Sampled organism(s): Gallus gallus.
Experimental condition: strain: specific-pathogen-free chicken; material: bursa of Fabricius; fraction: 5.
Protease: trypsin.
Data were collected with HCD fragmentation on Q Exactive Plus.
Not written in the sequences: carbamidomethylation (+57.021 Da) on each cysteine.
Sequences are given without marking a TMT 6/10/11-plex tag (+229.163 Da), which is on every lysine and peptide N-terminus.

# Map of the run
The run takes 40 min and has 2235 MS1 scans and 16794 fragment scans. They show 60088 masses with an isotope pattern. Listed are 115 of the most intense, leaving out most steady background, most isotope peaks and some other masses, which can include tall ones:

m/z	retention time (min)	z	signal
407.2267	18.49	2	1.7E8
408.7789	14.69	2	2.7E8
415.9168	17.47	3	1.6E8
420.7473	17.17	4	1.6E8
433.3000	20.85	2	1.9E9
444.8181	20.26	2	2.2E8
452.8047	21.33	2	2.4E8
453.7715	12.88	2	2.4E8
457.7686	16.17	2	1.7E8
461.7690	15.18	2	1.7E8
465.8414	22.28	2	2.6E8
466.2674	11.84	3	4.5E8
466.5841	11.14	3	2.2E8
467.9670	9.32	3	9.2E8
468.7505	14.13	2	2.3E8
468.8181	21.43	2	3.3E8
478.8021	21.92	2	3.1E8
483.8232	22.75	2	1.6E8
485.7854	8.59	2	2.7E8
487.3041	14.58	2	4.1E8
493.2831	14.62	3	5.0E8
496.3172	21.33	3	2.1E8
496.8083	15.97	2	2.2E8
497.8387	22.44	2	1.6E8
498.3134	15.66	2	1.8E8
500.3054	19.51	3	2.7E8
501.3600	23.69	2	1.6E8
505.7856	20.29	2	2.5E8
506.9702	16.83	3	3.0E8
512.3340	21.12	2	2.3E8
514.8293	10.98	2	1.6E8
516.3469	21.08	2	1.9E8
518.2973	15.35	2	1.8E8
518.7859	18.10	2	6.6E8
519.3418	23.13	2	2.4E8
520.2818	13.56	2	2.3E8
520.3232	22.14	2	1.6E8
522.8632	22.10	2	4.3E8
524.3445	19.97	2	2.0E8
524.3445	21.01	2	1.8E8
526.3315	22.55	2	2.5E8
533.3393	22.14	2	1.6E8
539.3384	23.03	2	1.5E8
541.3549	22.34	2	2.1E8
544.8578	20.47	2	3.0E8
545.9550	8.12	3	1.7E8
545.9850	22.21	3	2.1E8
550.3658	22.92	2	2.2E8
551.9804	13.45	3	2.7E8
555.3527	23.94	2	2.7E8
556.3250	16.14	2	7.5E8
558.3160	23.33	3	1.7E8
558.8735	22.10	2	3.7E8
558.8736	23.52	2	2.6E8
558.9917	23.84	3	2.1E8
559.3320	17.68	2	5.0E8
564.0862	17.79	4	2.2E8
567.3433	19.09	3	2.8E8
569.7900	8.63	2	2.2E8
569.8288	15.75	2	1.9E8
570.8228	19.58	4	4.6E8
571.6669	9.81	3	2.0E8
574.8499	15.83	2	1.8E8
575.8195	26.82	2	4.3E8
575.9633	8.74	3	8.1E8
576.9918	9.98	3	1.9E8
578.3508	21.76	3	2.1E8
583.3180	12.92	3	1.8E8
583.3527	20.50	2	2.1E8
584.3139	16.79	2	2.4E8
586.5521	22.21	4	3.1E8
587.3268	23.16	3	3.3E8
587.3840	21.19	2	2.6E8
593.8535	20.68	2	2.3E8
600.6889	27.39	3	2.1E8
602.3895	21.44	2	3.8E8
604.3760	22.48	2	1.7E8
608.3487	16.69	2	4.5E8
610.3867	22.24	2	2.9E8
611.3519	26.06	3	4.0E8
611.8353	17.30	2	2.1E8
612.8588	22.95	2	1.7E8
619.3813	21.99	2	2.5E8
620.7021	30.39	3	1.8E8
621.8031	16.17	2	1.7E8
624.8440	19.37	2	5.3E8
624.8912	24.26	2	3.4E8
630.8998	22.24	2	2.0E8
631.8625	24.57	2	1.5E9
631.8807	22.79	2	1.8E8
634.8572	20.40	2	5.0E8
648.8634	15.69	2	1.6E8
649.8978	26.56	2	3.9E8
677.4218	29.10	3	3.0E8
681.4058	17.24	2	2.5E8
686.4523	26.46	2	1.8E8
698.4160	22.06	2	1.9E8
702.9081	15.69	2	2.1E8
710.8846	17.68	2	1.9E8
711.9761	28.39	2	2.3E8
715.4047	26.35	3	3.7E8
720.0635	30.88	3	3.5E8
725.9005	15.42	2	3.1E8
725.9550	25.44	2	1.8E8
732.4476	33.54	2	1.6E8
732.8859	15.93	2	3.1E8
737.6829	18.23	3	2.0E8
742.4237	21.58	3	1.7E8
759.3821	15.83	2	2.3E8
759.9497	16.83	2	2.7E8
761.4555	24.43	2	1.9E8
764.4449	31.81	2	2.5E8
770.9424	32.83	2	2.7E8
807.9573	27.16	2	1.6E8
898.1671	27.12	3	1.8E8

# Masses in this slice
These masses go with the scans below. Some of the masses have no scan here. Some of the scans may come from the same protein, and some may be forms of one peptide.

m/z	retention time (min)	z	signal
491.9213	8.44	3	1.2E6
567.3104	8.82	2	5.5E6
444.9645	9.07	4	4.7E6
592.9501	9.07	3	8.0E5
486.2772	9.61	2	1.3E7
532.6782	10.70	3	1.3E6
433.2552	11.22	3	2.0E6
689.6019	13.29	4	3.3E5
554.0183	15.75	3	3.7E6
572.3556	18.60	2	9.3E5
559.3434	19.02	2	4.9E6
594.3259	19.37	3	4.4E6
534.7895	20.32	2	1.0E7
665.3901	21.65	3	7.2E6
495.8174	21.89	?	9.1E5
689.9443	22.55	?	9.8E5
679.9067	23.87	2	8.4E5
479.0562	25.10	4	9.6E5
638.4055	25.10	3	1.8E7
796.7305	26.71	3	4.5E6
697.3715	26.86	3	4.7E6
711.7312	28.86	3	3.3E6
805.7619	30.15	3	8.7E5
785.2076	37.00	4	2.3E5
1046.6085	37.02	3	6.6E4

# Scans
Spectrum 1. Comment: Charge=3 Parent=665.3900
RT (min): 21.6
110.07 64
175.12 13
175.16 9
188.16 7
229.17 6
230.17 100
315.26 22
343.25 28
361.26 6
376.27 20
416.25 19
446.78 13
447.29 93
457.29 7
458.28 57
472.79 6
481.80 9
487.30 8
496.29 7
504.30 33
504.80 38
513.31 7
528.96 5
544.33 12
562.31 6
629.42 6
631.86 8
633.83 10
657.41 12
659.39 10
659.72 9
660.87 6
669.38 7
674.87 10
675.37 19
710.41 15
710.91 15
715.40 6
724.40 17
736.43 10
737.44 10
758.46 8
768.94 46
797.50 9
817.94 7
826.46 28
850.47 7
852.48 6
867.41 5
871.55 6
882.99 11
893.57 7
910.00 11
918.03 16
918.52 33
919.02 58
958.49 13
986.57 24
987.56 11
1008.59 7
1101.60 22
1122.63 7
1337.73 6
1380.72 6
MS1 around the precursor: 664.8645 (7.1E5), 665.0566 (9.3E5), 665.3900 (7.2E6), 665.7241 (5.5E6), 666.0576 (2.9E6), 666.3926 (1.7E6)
Best match: INSITLDN(deam)CKK [moderate]; INSITIDN(deam)CKK [very weak]
Mass alone cannot separate the I and L versions.
From: Adenylyl cyclase-associated protein (CAP1, A0A1D5Q032)
Peaks accounted for (best match): intact tag 230.17; a1 315.26; b1 343.25; y1 376.27; y3²⁺ 447.29; b2 457.29; y4-NH3²⁺ 496.29; y4²⁺ 504.80; b3 544.33; y5²⁺ 562.31; a4 629.42; b4 657.41; parent-H2O³⁺ 659.39; parent-NH3³⁺ 659.72; y7-NH3²⁺ 660.87; y7²⁺ 669.38; b5 758.46; y10-NH3²⁺ 817.94; y10²⁺ 826.46; b6 871.55; y3 893.57; b7 986.57; y4 1008.59; b8 1101.60

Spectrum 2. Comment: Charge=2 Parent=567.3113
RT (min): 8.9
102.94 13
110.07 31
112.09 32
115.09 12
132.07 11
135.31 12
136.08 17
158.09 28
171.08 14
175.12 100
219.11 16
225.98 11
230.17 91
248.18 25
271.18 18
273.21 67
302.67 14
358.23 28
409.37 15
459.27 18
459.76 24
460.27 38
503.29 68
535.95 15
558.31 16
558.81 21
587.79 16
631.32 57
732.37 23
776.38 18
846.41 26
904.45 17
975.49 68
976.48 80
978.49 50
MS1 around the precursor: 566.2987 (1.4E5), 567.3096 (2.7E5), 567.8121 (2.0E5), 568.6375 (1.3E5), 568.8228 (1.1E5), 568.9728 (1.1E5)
Best match: QSADTNLR [moderate]
From: Glutamine synthetase (GLUL, P16580), if the peptide is right
Peaks accounted for: Imm-R-NH3 112.09; y1-NH3 158.09; y1 175.12; intact tag 230.17; y2-NH3 271.18; b1 358.23; y4 503.29; parent-H2O²⁺ 558.31; parent-H2O²⁺+i 558.81; b4 631.32; b5 732.37; y7 776.38; b6 846.41

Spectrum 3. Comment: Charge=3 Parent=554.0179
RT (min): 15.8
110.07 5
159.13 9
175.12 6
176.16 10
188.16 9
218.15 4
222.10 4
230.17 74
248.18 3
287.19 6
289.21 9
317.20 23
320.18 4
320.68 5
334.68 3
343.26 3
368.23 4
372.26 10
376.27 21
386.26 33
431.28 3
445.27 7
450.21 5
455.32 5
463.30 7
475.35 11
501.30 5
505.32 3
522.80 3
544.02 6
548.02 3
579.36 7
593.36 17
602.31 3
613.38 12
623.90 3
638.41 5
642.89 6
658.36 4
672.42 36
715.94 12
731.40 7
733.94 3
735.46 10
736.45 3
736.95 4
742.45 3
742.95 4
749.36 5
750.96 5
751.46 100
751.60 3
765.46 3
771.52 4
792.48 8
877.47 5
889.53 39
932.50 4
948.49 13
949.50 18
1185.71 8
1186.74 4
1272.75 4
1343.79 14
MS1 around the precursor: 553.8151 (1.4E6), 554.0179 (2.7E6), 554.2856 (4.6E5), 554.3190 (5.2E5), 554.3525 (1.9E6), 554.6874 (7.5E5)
Best match: SPKPGPYVK [very strong]
From: Adenylyl cyclase-associated protein (CAP1, A0A1D5Q032)
Peaks accounted for: intact tag 230.17; a1 289.21; b1 317.20; y4²⁺ 368.23; y1 376.27; b3²⁺ 386.26; y6²⁺ 445.27; b5²⁺ 463.30; y2 475.35; parent-H2O³⁺ 548.02; b7²⁺ 593.36; y7²⁺ 623.90; y3 638.41; b8²⁺ 642.89; y8²⁺ 672.42; y4 735.46; b3 771.52; y5 792.48; y6 889.53; b7 1185.71

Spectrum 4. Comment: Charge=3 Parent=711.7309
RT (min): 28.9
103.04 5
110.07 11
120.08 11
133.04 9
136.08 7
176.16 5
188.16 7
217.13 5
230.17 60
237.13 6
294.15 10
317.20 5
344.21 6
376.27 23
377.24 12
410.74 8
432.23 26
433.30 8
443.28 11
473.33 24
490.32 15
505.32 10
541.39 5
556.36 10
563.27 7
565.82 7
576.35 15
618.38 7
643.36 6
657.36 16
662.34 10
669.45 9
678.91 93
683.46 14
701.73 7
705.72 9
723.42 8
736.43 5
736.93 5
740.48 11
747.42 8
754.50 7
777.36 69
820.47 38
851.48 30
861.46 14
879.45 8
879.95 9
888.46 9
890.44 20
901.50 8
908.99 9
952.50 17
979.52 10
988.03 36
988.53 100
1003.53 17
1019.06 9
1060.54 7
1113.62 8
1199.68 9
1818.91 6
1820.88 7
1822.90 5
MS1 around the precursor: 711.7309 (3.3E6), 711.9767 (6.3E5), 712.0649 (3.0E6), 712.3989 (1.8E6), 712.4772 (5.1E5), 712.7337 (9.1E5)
Best match: SDMVDLLGPRPFAEK [very strong]
From: AFG3 like matrix AAA peptidase subunit 2 (AFG3L2, A0A8V0X9X4)
Peaks accounted for: Imm-F 120.08; intact tag 230.17; b1 317.20; y1 376.27; y5²⁺ 410.74; b2 432.23; y2 505.32; b3 563.27; y8²⁺ 565.82; y3 576.35; b10²⁺ 657.36; b4 662.34; y10²⁺ 678.91; parent-H2O³⁺ 705.72; y4 723.42; y11²⁺ 736.43; y11²⁺+i 736.93; b5 777.36; y5 820.47; y13²⁺ 851.48; b14²⁺ 879.45; b14²⁺+i 879.95; b6 890.44; y14²⁺ 908.99; b7 1003.53; b8 1060.54; y8-NH3 1113.62
Looks chimeric with: NVIIAPLPK, charge 2, m/z 711.98; its peaks: b2 443.28; y2 473.33; b3 556.36; b4 669.45; y4 683.46; b5 740.48; y5 754.50

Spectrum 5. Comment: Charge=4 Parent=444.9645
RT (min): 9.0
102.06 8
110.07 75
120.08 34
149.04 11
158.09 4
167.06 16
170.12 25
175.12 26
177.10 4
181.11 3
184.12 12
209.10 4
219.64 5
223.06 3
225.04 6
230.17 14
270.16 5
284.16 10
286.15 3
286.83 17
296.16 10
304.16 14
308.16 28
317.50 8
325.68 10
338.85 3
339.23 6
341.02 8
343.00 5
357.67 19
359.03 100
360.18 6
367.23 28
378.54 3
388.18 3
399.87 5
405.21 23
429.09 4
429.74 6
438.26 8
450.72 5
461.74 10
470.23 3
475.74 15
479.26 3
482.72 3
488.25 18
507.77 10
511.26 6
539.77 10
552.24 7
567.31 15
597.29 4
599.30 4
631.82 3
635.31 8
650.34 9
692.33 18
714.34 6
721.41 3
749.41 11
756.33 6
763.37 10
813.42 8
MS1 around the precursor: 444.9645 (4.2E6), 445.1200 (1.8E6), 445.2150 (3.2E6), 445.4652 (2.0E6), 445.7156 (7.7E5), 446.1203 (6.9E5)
Best match: HAEM(ox)VHAGFM(ox)TER [very strong]
From: Adenylyl cyclase-associated protein (CAP1, A0A1D5Q032)
Peaks accounted for: Imm-E 102.06; Imm-H 110.07; Imm-F 120.08; y1-NH3 158.09; y1 175.12; internal-HA-CO 181.11; b1²⁺ 184.12; internal-HA 209.10; b2²⁺ 219.64; intact tag 230.17; b3²⁺ 284.16; y2-H2O 286.15; y2 304.16; b6³⁺ 317.50; a1 339.23; b4²⁺ 357.67; b8³⁺ 360.18; b1 367.23; y3-NH3 388.18; y3 405.21; b2 438.26; y8-CH4SO²⁺ 450.72; b6²⁺ 475.74; y8²⁺ 482.72; y4-CH4SO 488.25; b7²⁺ 511.26; b8²⁺ 539.77; y4 552.24; b3 567.31; y5-CH4SO 635.31; b4-CH4SO 650.34; y6-CH4SO 692.33; b4 714.34; b5-CH4SO 749.41; y6 756.33; y7-CH4SO 763.37; b5 813.42

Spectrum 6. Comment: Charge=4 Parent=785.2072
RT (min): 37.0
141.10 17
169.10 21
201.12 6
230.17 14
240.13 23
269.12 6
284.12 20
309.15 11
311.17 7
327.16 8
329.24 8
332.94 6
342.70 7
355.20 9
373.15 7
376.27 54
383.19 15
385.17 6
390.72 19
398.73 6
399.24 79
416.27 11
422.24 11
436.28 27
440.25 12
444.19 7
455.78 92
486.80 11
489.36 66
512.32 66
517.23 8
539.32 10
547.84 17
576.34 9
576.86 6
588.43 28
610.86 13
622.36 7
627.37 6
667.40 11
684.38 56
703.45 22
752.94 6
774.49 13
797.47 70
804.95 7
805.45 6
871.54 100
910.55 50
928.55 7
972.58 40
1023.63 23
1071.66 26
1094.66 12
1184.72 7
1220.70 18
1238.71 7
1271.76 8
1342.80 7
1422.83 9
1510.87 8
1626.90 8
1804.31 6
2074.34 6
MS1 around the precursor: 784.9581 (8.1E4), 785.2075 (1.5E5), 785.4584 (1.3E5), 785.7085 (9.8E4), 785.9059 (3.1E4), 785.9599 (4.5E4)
Best match: VSPGNLLLAGSIAGM(ox)PAASLVTPADVIK with an M+1 precursor [strong]
From: Solute carrier family 25 member 13 (SLC25A13, A0A8V0XH10)
Peaks accounted for: internal-PA-CO 141.10; internal-PA 169.10; internal-SI 201.12; intact tag 230.17; internal-PAA 240.13; internal-PGN 269.12; internal-PAD 284.12; internal-PAAS 327.16; b1 329.24; internal-AGM(ox)P 373.15; y1 376.27; internal-PADV 383.19; internal-TPAD 385.17; b2 416.27; y6²⁺ 436.28; internal-PAASL 440.25; y7²⁺ 486.80; y2 489.36; y3 588.43; b5 684.38; y4 703.45; y5 774.49; b6 797.47; y6 871.54; b7 910.55; y7 972.58; b8 1023.63; y8 1071.66; b9 1094.66; b11-H2O 1220.70; b11 1238.71; y10 1271.76; y11 1342.80; b13 1422.83; b15 1626.90

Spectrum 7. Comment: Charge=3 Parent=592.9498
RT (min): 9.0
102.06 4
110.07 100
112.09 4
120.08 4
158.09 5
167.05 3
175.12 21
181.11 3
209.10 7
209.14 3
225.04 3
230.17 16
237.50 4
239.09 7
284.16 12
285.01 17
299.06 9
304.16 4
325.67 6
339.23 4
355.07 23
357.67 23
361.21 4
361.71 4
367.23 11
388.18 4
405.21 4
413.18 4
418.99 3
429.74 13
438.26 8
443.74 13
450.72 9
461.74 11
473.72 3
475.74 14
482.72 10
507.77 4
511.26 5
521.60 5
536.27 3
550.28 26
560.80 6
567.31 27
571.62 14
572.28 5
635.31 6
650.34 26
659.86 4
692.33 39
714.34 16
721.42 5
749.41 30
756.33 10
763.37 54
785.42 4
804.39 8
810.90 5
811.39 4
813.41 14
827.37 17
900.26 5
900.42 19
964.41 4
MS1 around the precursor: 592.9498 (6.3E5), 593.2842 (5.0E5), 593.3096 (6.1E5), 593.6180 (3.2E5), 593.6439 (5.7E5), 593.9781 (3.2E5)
The same neutral mass as scan 5, in a different charge state and at about the same time. Shared peaks include that scan's b5, b6²⁺, b7²⁺, y1, y2, y3, y6 and y8²⁺.
Best match: HAEM(ox)VHAGFM(ox)TER [very strong]
From: Adenylyl cyclase-associated protein (CAP1, A0A1D5Q032)
Peaks accounted for: Imm-E 102.06; Imm-H 110.07; Imm-R-NH3 112.09; Imm-F 120.08; y1-NH3 158.09; y1 175.12; internal-HA-CO 181.11; internal-HA 209.10; intact tag 230.17; b3²⁺ 284.16; y2 304.16; a1 339.23; b4²⁺ 357.67; b1 367.23; y3-NH3 388.18; y3 405.21; b2 438.26; y8-CH4SO²⁺ 450.72; y8-H2O²⁺ 473.72; b6²⁺ 475.74; y8²⁺ 482.72; b7²⁺ 511.26; b3 567.31; parent-CH4SO³⁺ 571.62; y5-CH4SO 635.31; b4-CH4SO 650.34; y6-CH4SO 692.33; b4 714.34; b5-CH4SO 749.41; y6 756.33; y7-CH4SO 763.37; a5 785.42; b5 813.41; y7 827.37

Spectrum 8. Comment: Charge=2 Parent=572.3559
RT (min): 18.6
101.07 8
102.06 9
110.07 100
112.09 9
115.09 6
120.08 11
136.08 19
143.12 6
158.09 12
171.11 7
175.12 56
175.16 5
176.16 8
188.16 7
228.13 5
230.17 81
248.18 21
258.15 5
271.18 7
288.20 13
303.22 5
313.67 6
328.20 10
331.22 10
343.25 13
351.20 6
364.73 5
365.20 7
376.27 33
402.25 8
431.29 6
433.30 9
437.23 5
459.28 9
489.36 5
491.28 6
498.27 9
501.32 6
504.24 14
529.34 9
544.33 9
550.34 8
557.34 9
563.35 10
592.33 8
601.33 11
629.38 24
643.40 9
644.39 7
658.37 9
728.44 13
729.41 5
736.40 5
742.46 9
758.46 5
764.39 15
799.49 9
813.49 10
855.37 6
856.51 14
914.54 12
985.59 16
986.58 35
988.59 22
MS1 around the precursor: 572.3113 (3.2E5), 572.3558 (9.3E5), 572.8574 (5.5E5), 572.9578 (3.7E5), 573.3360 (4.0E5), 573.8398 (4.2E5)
Best match: TAVGAVAGLR [very strong]
From: AP complex subunit beta (AP4B1, A0A8V1A958)
Peaks accounted for: Imm-R-NH3 112.09; y1-NH3 158.09; y1 175.12; internal-AVG 228.13; intact tag 230.17; y2-NH3 271.18; y2 288.20; a1 303.22; y3-NH3 328.20; b1 331.22; b2 402.25; b3 501.32; parent-H2O²⁺ 563.35; b5 629.38; y7 643.40; b6 728.44; y8 742.46; b7 799.49; y9 813.49; b8 856.51

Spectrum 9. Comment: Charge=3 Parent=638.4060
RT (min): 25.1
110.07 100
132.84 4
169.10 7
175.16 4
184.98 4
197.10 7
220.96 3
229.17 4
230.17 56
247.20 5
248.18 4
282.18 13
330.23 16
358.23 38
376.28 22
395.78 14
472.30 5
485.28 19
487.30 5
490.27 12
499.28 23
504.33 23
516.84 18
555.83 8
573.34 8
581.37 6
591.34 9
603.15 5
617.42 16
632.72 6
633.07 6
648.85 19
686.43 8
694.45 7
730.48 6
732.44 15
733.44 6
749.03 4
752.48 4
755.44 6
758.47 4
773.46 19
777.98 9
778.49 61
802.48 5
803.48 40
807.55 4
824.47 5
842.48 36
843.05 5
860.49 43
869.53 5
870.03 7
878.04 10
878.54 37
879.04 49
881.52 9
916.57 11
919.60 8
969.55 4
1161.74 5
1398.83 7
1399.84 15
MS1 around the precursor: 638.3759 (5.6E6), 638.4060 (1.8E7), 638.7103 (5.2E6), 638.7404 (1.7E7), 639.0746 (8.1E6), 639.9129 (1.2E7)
Best match: QPALLELEGKK [very strong]
From: Adenylyl cyclase-associated protein (CAP1, A0A1D5Q032)
Peaks accounted for: intact tag 230.17; internal-PAL 282.18; a1 330.23; b1 358.23; y1 376.28; y3²⁺ 395.78; y5²⁺ 516.84; y6²⁺ 581.37; parent-NH3³⁺ 632.72; y8²⁺ 694.45; b5 752.48; y10²⁺ 778.49; b6 881.52; y4 919.60; y6 1161.74
Looks chimeric with: IETLSSHIADIQK, charge 3, m/z 638.38; its peaks: b2 472.30; y2 504.33; b3 573.34; y3 617.42; b4 686.43; y4 732.44; b5 773.46; y5 803.48; b6 860.49; y6 916.57

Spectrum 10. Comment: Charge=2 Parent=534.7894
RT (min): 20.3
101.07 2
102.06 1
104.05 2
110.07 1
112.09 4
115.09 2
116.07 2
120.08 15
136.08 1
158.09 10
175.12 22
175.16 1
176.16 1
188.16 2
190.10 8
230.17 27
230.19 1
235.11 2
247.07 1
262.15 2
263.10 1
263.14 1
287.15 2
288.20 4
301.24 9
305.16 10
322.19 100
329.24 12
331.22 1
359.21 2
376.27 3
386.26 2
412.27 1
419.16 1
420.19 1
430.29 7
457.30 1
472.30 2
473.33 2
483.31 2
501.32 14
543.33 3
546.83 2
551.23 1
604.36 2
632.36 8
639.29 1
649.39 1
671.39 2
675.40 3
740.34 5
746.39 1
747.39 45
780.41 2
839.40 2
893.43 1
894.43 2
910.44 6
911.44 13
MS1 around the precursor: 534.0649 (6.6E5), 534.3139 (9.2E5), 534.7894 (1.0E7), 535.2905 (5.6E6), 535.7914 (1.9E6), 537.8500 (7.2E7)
Best match: VTAMDFR [very strong]
From: Solute carrier family 25 member 13 (SLC25A13, A0A8V0XH10)
Peaks accounted for: Imm-M 104.05; Imm-R-NH3 112.09; Imm-F 120.08; y1-NH3 158.09; y1 175.12; intact tag 230.17; internal-DF-CO 235.11; internal-MD 247.07; internal-DF 263.10; a1 301.24; y2-NH3 305.16; y2 322.19; b1 329.24; b2-H2O 412.27; internal-TAMD 419.16; y3-NH3 420.19; b2 430.29; a3 473.33; b3-H2O 483.31; b3 501.32; y4-NH3 551.23; b4 632.36; y5 639.29; y6 740.34; b5 747.39

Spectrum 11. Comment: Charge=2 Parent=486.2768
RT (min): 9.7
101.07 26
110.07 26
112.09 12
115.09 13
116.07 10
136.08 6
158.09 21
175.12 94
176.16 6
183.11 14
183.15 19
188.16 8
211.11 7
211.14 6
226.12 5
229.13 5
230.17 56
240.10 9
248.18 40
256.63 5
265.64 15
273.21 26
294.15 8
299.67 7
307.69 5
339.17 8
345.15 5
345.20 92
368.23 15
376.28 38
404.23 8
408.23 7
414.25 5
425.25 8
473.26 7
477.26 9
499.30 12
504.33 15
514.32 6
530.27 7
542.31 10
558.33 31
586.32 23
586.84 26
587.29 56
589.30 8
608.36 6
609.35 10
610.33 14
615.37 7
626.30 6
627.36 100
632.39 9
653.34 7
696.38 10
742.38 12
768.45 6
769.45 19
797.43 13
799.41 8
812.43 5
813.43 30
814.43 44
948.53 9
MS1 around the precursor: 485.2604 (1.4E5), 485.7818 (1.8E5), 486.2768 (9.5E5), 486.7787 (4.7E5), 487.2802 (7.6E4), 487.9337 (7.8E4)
Best match: N(deam)QGGPIR [very strong]
From: Adenylyl cyclase-associated protein (CAP1, A0A1D5Q032)
Peaks accounted for: Imm-Q 101.07; Imm-R-NH3 112.09; y1-NH3 158.09; y1 175.12; intact tag 230.17; b1 345.20; y3-NH3 368.23; y4-NH3 425.25; b2 473.26; y5 499.30; b3 530.27; b4 587.29; y6-NH3 610.33; y6 627.36; b6 797.43

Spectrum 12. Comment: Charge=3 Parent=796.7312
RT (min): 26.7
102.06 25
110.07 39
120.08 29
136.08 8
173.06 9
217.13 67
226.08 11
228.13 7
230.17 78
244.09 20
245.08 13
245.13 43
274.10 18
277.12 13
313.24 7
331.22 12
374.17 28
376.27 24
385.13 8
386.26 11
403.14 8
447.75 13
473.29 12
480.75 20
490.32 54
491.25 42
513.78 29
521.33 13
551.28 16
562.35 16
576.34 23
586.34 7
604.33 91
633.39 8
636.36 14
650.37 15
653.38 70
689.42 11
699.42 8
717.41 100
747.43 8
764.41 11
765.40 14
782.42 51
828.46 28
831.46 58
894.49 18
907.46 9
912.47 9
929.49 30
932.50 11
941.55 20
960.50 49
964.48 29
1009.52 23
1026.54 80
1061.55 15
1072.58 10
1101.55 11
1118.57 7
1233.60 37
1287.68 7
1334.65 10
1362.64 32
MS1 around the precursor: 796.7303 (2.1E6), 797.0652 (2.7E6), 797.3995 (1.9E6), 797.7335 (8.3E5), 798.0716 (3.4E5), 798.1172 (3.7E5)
Best match: TCLLNETGDEPFEYKN [very strong]
From: Glutamine synthetase (GLUL, P16580)
Peaks accounted for: Imm-E 102.06; Imm-F 120.08; Imm-Y 136.08; internal-GD 173.06; internal-PF-CO 217.13; internal-NE-H2O 226.08; internal-LN 228.13; intact tag 230.17; internal-NE 244.09; internal-DE 245.08; internal-PF 245.13; internal-TGD 274.10; internal-FE 277.12; b1 331.22; internal-EPF 374.17; internal-ETGD 403.14; y2-NH3 473.29; y2 490.32; b2 491.25; y6²⁺ 513.78; internal-YK 521.33; a3 576.34; b3 604.33; y3-NH3 636.36; internal-EYK 650.37; y3 653.38; a4 689.42; b4 717.41; y4-H2O 764.41; y4-NH3 765.40; y4 782.42; b5 831.46; internal-PFEYK 894.49; y5-NH3 912.47; y5 929.49; a6 932.50; b6 960.50; y6-NH3 1009.52; y6 1026.54; b7 1061.55; b8-NH3 1101.55; b8 1118.57; b9 1233.60; a10 1334.65; b10 1362.64

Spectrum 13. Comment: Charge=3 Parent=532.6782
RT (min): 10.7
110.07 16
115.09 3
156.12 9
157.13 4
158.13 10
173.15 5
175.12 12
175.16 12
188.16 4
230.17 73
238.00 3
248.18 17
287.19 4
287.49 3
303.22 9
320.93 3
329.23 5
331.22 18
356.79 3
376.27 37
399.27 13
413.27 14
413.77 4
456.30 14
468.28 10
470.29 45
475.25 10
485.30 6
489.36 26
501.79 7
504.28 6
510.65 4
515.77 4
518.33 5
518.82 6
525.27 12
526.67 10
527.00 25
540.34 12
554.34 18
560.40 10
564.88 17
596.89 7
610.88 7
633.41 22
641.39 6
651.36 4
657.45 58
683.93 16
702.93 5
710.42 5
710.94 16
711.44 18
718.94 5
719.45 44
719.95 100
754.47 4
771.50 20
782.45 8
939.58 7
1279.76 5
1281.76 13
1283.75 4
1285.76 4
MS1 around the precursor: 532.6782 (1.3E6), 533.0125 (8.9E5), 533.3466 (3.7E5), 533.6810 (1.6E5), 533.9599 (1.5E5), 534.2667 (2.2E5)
Best match: THKNPALK [very strong]
From: Adenylyl cyclase-associated protein (CAP1, A0A1D5Q032)
Peaks accounted for: Imm-H 110.07; intact tag 230.17; a1 303.22; y4²⁺ 329.23; b1 331.22; y1 376.27; b3²⁺ 413.27; b2 468.28; b4²⁺ 470.29; y2 489.36; b5²⁺ 518.82; parent-H2O³⁺ 526.67; parent-NH3³⁺ 527.00; b6²⁺ 554.34; y3 560.40; y6²⁺ 564.88; b7²⁺ 610.88; y7²⁺ 633.41; y4 657.45; y5-NH3 754.47; y5 771.50; b4 939.58

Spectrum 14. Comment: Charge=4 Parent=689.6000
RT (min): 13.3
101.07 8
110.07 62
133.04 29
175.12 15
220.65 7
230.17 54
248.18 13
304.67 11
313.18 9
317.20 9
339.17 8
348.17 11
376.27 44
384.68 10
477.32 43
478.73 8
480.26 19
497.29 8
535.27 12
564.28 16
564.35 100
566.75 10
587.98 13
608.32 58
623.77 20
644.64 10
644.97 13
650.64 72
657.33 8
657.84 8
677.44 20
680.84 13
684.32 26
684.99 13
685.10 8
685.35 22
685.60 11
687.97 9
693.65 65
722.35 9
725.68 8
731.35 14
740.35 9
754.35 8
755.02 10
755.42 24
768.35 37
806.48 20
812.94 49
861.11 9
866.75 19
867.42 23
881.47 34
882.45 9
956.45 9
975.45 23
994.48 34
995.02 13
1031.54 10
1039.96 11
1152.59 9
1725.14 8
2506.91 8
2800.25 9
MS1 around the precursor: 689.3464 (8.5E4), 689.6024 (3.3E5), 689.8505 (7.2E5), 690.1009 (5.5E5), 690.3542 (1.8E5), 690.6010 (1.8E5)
Best match: SYQCPEHDKSSGDELSTK [very strong]
From: C2H2-type domain-containing protein (LOC101749138, A0A8V1A2Z5)
Peaks accounted for: Imm-Q 101.07; Imm-H 110.07; Imm-C(cam) 133.04; intact tag 230.17; b1 317.20; y1 376.27; y2 477.32; b2 480.26; b9³⁺ 535.27; b10³⁺ 564.28; y3 564.35; y12³⁺ 587.98; b3 608.32; b8²⁺ 623.77; b13³⁺ 650.64; y4 677.44; parent-H2O⁴⁺ 685.10; parent-NH3⁴⁺ 685.35; parent-NH3⁴⁺+i 685.60; b14³⁺ 693.65; b15³⁺ 731.35; y10²⁺ 755.42; b4 768.35; y5 806.48; y11²⁺ 812.94; y12²⁺ 881.47; b13²⁺ 975.45; b14²⁺ 1039.96; y9 1152.59

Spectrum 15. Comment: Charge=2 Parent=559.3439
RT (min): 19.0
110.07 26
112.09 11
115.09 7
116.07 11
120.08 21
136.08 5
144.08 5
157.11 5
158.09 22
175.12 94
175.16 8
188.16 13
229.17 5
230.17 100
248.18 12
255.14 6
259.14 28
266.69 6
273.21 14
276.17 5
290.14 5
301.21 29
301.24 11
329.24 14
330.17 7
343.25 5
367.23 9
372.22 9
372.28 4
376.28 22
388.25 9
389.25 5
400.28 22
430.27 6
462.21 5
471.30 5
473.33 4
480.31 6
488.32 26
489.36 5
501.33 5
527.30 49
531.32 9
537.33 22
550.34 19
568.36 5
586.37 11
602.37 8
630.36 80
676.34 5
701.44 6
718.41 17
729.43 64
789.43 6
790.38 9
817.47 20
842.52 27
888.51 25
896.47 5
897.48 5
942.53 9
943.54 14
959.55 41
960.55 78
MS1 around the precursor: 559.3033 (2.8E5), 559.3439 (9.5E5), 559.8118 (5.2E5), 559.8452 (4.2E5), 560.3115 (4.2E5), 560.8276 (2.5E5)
Best match: AVTEVLTR [very strong]
From: Endophilin-A2 (SH3GL1, Q8AXV0)
Peaks accounted for: Imm-R-NH3 112.09; y1-H2O 157.11; y1-NH3 158.09; y1 175.12; intact tag 230.17; y2-NH3 259.14; a1 273.21; y2 276.17; b1 301.21; internal-VTE 330.17; y3-NH3 372.22; a2 372.28; y3 389.25; b2 400.28; a3 473.33; y4 488.32; b3 501.33; parent-H2O²⁺ 550.34; a4 602.37; b4 630.36; a5 701.44; y6 718.41; b5 729.43; y7 817.47; b6 842.52

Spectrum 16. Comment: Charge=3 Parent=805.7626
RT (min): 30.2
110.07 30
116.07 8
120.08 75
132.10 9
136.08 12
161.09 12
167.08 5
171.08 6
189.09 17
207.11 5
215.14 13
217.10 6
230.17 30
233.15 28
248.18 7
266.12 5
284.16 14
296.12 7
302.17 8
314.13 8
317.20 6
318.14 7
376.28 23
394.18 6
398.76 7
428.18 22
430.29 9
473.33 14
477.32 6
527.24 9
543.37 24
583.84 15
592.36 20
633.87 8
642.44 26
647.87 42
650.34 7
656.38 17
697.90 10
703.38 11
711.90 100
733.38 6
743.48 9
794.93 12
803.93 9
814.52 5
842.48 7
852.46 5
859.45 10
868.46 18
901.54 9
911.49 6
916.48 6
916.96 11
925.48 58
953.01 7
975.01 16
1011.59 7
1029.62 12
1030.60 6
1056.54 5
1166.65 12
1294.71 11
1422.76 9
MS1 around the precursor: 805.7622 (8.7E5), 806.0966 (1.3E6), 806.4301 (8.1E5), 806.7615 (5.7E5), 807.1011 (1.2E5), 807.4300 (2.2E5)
Best match: SLLVTASQHQQPSENVFSTL [very strong]
From: Adenylyl cyclase-associated protein (CAP1, A0A1D5Q032)
Peaks accounted for: Imm-H 110.07; Imm-F 120.08; y1 132.10; internal-ST-CO 161.09; internal-ST-H2O 171.08; internal-ST 189.09; y2-H2O 215.14; intact tag 230.17; y2 233.15; internal-QH 266.12; internal-PSE-H2O 296.12; y3-H2O 302.17; internal-PSE 314.13; b1 317.20; internal-QHQ 394.18; internal-PSEN 428.18; b2 430.29; internal-PSENV 527.24; b3 543.37; b9²⁺ 583.84; b4 642.44; b10²⁺ 647.87; b11-NH3²⁺ 703.38; b11²⁺ 711.90; b5 743.48; b13-H2O²⁺ 794.93; b13²⁺ 803.93; b6 814.52; b14-H2O²⁺ 859.45; b14²⁺ 868.46; b7 901.54; b15-H2O²⁺ 916.48; b15-NH3²⁺ 916.96; b15²⁺ 925.48; b16²⁺ 975.01; b8-H2O 1011.59; b8 1029.62; b9 1166.65; b10 1294.71

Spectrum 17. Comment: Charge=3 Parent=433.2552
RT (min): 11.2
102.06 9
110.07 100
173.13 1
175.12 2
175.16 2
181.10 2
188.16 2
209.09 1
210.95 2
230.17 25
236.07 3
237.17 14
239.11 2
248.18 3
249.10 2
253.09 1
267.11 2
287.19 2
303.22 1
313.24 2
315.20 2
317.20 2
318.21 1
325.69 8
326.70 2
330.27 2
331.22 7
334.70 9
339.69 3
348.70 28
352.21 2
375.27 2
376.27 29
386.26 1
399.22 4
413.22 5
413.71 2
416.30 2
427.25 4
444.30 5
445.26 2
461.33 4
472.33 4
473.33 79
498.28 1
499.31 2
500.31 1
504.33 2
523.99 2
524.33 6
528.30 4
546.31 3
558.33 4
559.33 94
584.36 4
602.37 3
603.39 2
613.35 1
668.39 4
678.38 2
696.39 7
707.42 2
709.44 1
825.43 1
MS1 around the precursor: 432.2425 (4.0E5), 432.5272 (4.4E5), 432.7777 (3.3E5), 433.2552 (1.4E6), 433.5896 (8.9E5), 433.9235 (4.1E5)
Best match: TLDHEPK [very strong]
From: Glutamine synthetase (GLUL, P16580)
Peaks accounted for: Imm-E 102.06; Imm-H 110.07; intact tag 230.17; y2²⁺ 237.17; internal-HE-CO 239.11; internal-HE-H2O 249.10; internal-DH 253.09; internal-HE 267.11; a1 303.22; b1 331.22; b4-H2O²⁺ 339.69; b4²⁺ 348.70; y1 376.27; b5²⁺ 413.22; a2 416.30; parent-H2O³⁺ 427.25; b2 444.30; y2 473.33; b3 559.33; y3-H2O 584.36; y3 602.37; a4 668.39; b4-H2O 678.38; b4 696.39; b5 825.43

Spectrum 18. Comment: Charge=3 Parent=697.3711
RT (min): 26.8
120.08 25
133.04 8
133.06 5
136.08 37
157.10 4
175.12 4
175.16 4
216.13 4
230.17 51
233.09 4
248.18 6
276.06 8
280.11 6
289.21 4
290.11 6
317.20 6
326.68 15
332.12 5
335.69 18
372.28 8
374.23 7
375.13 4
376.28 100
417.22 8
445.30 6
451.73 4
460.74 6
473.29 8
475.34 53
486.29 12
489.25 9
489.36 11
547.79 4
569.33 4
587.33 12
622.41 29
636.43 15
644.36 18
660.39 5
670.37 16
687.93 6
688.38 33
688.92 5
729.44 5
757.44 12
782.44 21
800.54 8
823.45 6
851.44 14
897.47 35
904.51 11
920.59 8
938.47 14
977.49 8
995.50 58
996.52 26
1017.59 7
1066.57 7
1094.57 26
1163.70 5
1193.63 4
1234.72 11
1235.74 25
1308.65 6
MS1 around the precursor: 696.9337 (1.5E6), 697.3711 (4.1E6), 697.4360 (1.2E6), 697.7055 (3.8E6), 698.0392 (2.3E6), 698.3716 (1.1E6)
Best match: AGQTTYSGVVDCFVK [very strong]
From: Solute carrier family 25 member 13 (SLC25A13, A0A8V0XH10)
Peaks accounted for: Imm-F 120.08; Imm-C(cam) 133.04; Imm-Y 136.08; internal-GV 157.10; intact tag 230.17; internal-DC 276.06; internal-VDC 375.13; y1 376.28; y2 475.34; b3 486.29; b4-H2O 569.33; b4 587.33; y3 622.41; a5 660.39; b5-H2O 670.37; b5 688.38; y4 782.44; a6 823.45; b6 851.44; y5 897.47; b7 938.47; b8-H2O 977.49; b8 995.50; a9 1066.57; b9 1094.57; b10 1193.63; b11 1308.65

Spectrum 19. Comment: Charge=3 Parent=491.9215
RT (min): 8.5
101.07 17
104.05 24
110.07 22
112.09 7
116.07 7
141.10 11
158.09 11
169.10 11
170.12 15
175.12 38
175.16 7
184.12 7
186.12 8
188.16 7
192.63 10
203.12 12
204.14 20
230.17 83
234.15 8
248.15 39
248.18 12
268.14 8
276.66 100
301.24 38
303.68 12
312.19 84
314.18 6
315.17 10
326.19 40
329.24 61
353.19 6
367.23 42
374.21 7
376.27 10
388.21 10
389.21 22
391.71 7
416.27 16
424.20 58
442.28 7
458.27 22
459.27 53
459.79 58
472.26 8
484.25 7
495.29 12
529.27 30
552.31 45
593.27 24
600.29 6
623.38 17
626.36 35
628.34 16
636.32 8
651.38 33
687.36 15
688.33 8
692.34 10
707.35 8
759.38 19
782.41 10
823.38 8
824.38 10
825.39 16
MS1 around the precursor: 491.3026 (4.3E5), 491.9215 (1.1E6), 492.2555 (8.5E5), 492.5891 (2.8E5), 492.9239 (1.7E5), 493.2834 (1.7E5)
Best match: RDCADPSPAVR with an M+1 precursor [very weak]
From: AP complex subunit beta (AP4B1, A0A8V1A958), if the peptide is right
Peaks accounted for: Imm-R-NH3 112.09; y1-NH3 158.09; y1 175.12; intact tag 230.17; b5²⁺ 424.20; y4 442.28; b9²⁺ 600.29; y6 626.36

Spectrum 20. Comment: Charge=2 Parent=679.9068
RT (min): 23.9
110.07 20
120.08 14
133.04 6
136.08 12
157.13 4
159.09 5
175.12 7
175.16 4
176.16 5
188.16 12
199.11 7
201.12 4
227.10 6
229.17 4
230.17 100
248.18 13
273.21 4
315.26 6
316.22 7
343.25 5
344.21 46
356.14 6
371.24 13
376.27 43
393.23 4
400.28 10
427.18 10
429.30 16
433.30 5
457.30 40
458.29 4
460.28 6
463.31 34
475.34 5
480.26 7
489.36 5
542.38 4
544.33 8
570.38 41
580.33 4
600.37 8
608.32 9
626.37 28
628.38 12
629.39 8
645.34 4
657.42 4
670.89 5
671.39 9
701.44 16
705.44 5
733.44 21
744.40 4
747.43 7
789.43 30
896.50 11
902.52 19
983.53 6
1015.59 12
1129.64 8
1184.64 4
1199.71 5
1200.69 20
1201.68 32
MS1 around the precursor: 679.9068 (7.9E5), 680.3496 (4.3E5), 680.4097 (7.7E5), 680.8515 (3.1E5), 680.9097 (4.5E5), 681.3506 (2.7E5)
Best match: NLLYYSK [very strong]
From: Zinc finger and BTB domain containing 21 (ZBTB21, A0A8V0Y7J4)
Peaks accounted for: Imm-Y 136.08; intact tag 230.17; a1 316.22; b1 344.21; y1 376.27; a2 429.30; b2 457.30; y2 463.31; a3 542.38; b3 570.38; y3 626.37; parent-NH3²⁺ 671.39; a4 705.44; b4 733.44; y4 789.43; b5 896.50; y5 902.52; b6 983.53; y6 1015.59

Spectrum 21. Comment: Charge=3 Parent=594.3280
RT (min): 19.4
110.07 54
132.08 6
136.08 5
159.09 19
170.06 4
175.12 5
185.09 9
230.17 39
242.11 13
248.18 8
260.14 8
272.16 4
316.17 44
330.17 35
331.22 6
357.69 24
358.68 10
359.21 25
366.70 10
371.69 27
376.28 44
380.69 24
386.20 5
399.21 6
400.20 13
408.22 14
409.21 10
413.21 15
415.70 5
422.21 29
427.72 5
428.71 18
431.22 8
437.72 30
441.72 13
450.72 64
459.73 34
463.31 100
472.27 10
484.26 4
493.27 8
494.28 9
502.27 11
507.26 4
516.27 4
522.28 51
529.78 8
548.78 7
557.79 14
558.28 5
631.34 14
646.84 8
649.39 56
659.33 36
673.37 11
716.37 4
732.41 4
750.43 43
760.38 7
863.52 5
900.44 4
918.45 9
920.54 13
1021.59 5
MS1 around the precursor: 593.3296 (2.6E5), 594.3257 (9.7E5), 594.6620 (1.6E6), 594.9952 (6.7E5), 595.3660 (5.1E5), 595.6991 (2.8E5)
Best match: EYHTTGLTWSK [very strong]
From: Adenylyl cyclase-associated protein (CAP1, A0A1D5Q032)
Peaks accounted for: Imm-H 110.07; Imm-Y 136.08; Imm-W 159.09; intact tag 230.17; internal-TGL 272.16; b3²⁺ 330.17; a1 331.22; b1 359.21; b4-H2O²⁺ 371.69; y1 376.28; b4²⁺ 380.69; b5-H2O²⁺ 422.21; b5²⁺ 431.22; b6-H2O²⁺ 450.72; b6²⁺ 459.73; y2 463.31; a2 494.28; b7-H2O²⁺ 507.26; b7²⁺ 516.27; b2 522.28; b8-H2O²⁺ 557.79; a3 631.34; y3 649.39; b3 659.33; y4 750.43; b4 760.38; y5 863.52; b6-H2O 900.44; b6 918.45; y6 920.54; y7 1021.59

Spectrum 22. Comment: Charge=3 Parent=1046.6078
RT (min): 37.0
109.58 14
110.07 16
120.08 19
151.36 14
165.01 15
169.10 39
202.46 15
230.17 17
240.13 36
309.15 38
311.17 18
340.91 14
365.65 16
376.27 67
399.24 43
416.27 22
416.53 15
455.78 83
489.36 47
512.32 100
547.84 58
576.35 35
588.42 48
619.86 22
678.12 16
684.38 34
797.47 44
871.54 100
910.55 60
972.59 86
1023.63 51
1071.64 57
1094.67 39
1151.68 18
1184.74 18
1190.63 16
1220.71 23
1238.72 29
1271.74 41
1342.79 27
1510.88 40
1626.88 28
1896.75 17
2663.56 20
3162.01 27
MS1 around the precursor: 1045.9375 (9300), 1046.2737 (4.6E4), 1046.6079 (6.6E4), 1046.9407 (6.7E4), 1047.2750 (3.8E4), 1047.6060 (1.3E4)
Best match: VSPGNLLLAGSIAGM(ox)PAASLVTPADVIK with an M+1 precursor [very strong]
From: Solute carrier family 25 member 13 (SLC25A13, A0A8V0XH10)
Peaks accounted for: internal-PA 169.10; intact tag 230.17; internal-PAA 240.13; y1 376.27; b2 416.27; y2 489.36; y3 588.42; b5 684.38; b6 797.47; y6 871.54; b7 910.55; y7 972.59; b8 1023.63; y8 1071.64; b9 1094.67; b10 1151.68; y9 1184.74; b11-H2O 1220.71; b11 1238.72; y10 1271.74; y11 1342.79; y13 1510.88; b15 1626.88

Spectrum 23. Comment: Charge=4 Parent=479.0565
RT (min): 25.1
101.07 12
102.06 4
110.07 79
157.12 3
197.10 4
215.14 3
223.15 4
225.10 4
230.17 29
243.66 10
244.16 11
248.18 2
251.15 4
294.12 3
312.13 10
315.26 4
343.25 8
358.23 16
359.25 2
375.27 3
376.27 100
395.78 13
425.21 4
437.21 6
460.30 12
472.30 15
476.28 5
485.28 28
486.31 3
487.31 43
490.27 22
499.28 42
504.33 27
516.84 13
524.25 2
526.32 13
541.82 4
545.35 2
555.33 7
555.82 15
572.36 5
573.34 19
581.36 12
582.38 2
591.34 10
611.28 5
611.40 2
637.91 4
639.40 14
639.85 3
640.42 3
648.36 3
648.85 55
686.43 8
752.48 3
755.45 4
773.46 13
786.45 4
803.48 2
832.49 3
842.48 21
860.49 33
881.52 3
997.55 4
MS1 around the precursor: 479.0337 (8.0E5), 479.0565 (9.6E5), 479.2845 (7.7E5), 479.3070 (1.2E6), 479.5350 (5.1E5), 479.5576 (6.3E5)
The same neutral mass as scan 9, in a different charge state and at about the same time. The peaks in common include that scan's b1, b5, b6, y1, y3²⁺, y5²⁺ and y6²⁺.
Best match: QPALLELEGKK [very strong]
From: Adenylyl cyclase-associated protein (CAP1, A0A1D5Q032)
Peaks accounted for: Imm-Q 101.07; Imm-E 102.06; intact tag 230.17; b1 358.23; y1-NH3 359.25; y1 376.27; y3²⁺ 395.78; y4²⁺ 460.30; y5²⁺ 516.84; b3 526.32; y6-H2O²⁺ 572.36; y6²⁺ 581.36; a4 611.40; y7²⁺ 637.91; b4 639.40; b5 752.48; b6 881.52
Looks chimeric with: IETLSSHIADIQK, charge 4, m/z 479.03; its peaks: b2 472.30; y2 504.33; b3 573.34; b4 686.43; b5 773.46; y5 803.48; b6 860.49; b7 997.55

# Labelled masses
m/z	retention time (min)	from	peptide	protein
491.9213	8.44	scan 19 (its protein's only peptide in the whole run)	RDCADPSPAVR with an M+1 precursor (only a guess)	AP4B1, if the peptide is right (rests on one peptide)
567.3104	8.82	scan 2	QSADTNLR (uncertain)	GLUL, if the peptide is right
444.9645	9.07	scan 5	HAEM(ox)VHAGFM(ox)TER	CAP1
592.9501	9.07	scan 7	HAEM(ox)VHAGFM(ox)TER	CAP1
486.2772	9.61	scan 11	N(deam)QGGPIR	CAP1
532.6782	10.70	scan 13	THKNPALK	CAP1
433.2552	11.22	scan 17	TLDHEPK	GLUL
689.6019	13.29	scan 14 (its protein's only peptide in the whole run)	SYQCPEHDKSSGDELSTK	C2H2-type domain-containing protein (A0A8V1A2Z5) (rests on one peptide)
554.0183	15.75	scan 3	SPKPGPYVK	CAP1
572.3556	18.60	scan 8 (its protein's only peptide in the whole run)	TAVGAVAGLR	AP4B1 (rests on one peptide)
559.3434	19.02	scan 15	AVTEVLTR	SH3GL1
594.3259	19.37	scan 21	EYHTTGLTWSK	CAP1
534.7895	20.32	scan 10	VTAMDFR	SLC25A13
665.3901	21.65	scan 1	INSITLDN(deam)CKK (I or L uncertain)	CAP1
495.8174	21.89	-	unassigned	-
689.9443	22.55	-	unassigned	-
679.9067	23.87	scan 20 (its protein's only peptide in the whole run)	NLLYYSK	ZBTB21 (rests on one peptide)
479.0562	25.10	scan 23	QPALLELEGKK	CAP1
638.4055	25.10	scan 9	QPALLELEGKK	CAP1
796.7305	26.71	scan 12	TCLLNETGDEPFEYKN	GLUL
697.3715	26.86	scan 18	AGQTTYSGVVDCFVK	SLC25A13
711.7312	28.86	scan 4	SDMVDLLGPRPFAEK	AFG3L2
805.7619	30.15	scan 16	SLLVTASQHQQPSENVFSTL	CAP1
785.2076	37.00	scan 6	VSPGNLLLAGSIAGM(ox)PAASLVTPADVIK with an M+1 precursor	SLC25A13
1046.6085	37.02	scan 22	VSPGNLLLAGSIAGM(ox)PAASLVTPADVIK with an M+1 precursor	SLC25A13

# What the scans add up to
- Scans 1, 3, 5, 7, 9, 11, 13, 16, 21 and 23: 8 peptides of Adenylyl cyclase-associated protein (CAP1, A0A1D5Q032). These scans cover residues 65-97, 140-148, 192-202, 273-287, 312-322 and 361-371 of its 469 residues.
- Scans 6, 10, 18 and 22: 3 peptides of Solute carrier family 25 member 13 (SLC25A13, A0A8V0XH10). These scans cover residues 184-190, 524-551 and 560-574 of its 682 residues.
- Scans 12 and 17: 2 peptides of Glutamine synthetase (GLUL, P16580). These scans cover residues 46-52 and 358-373 of its 373 residues. Scan 2 may belong here too.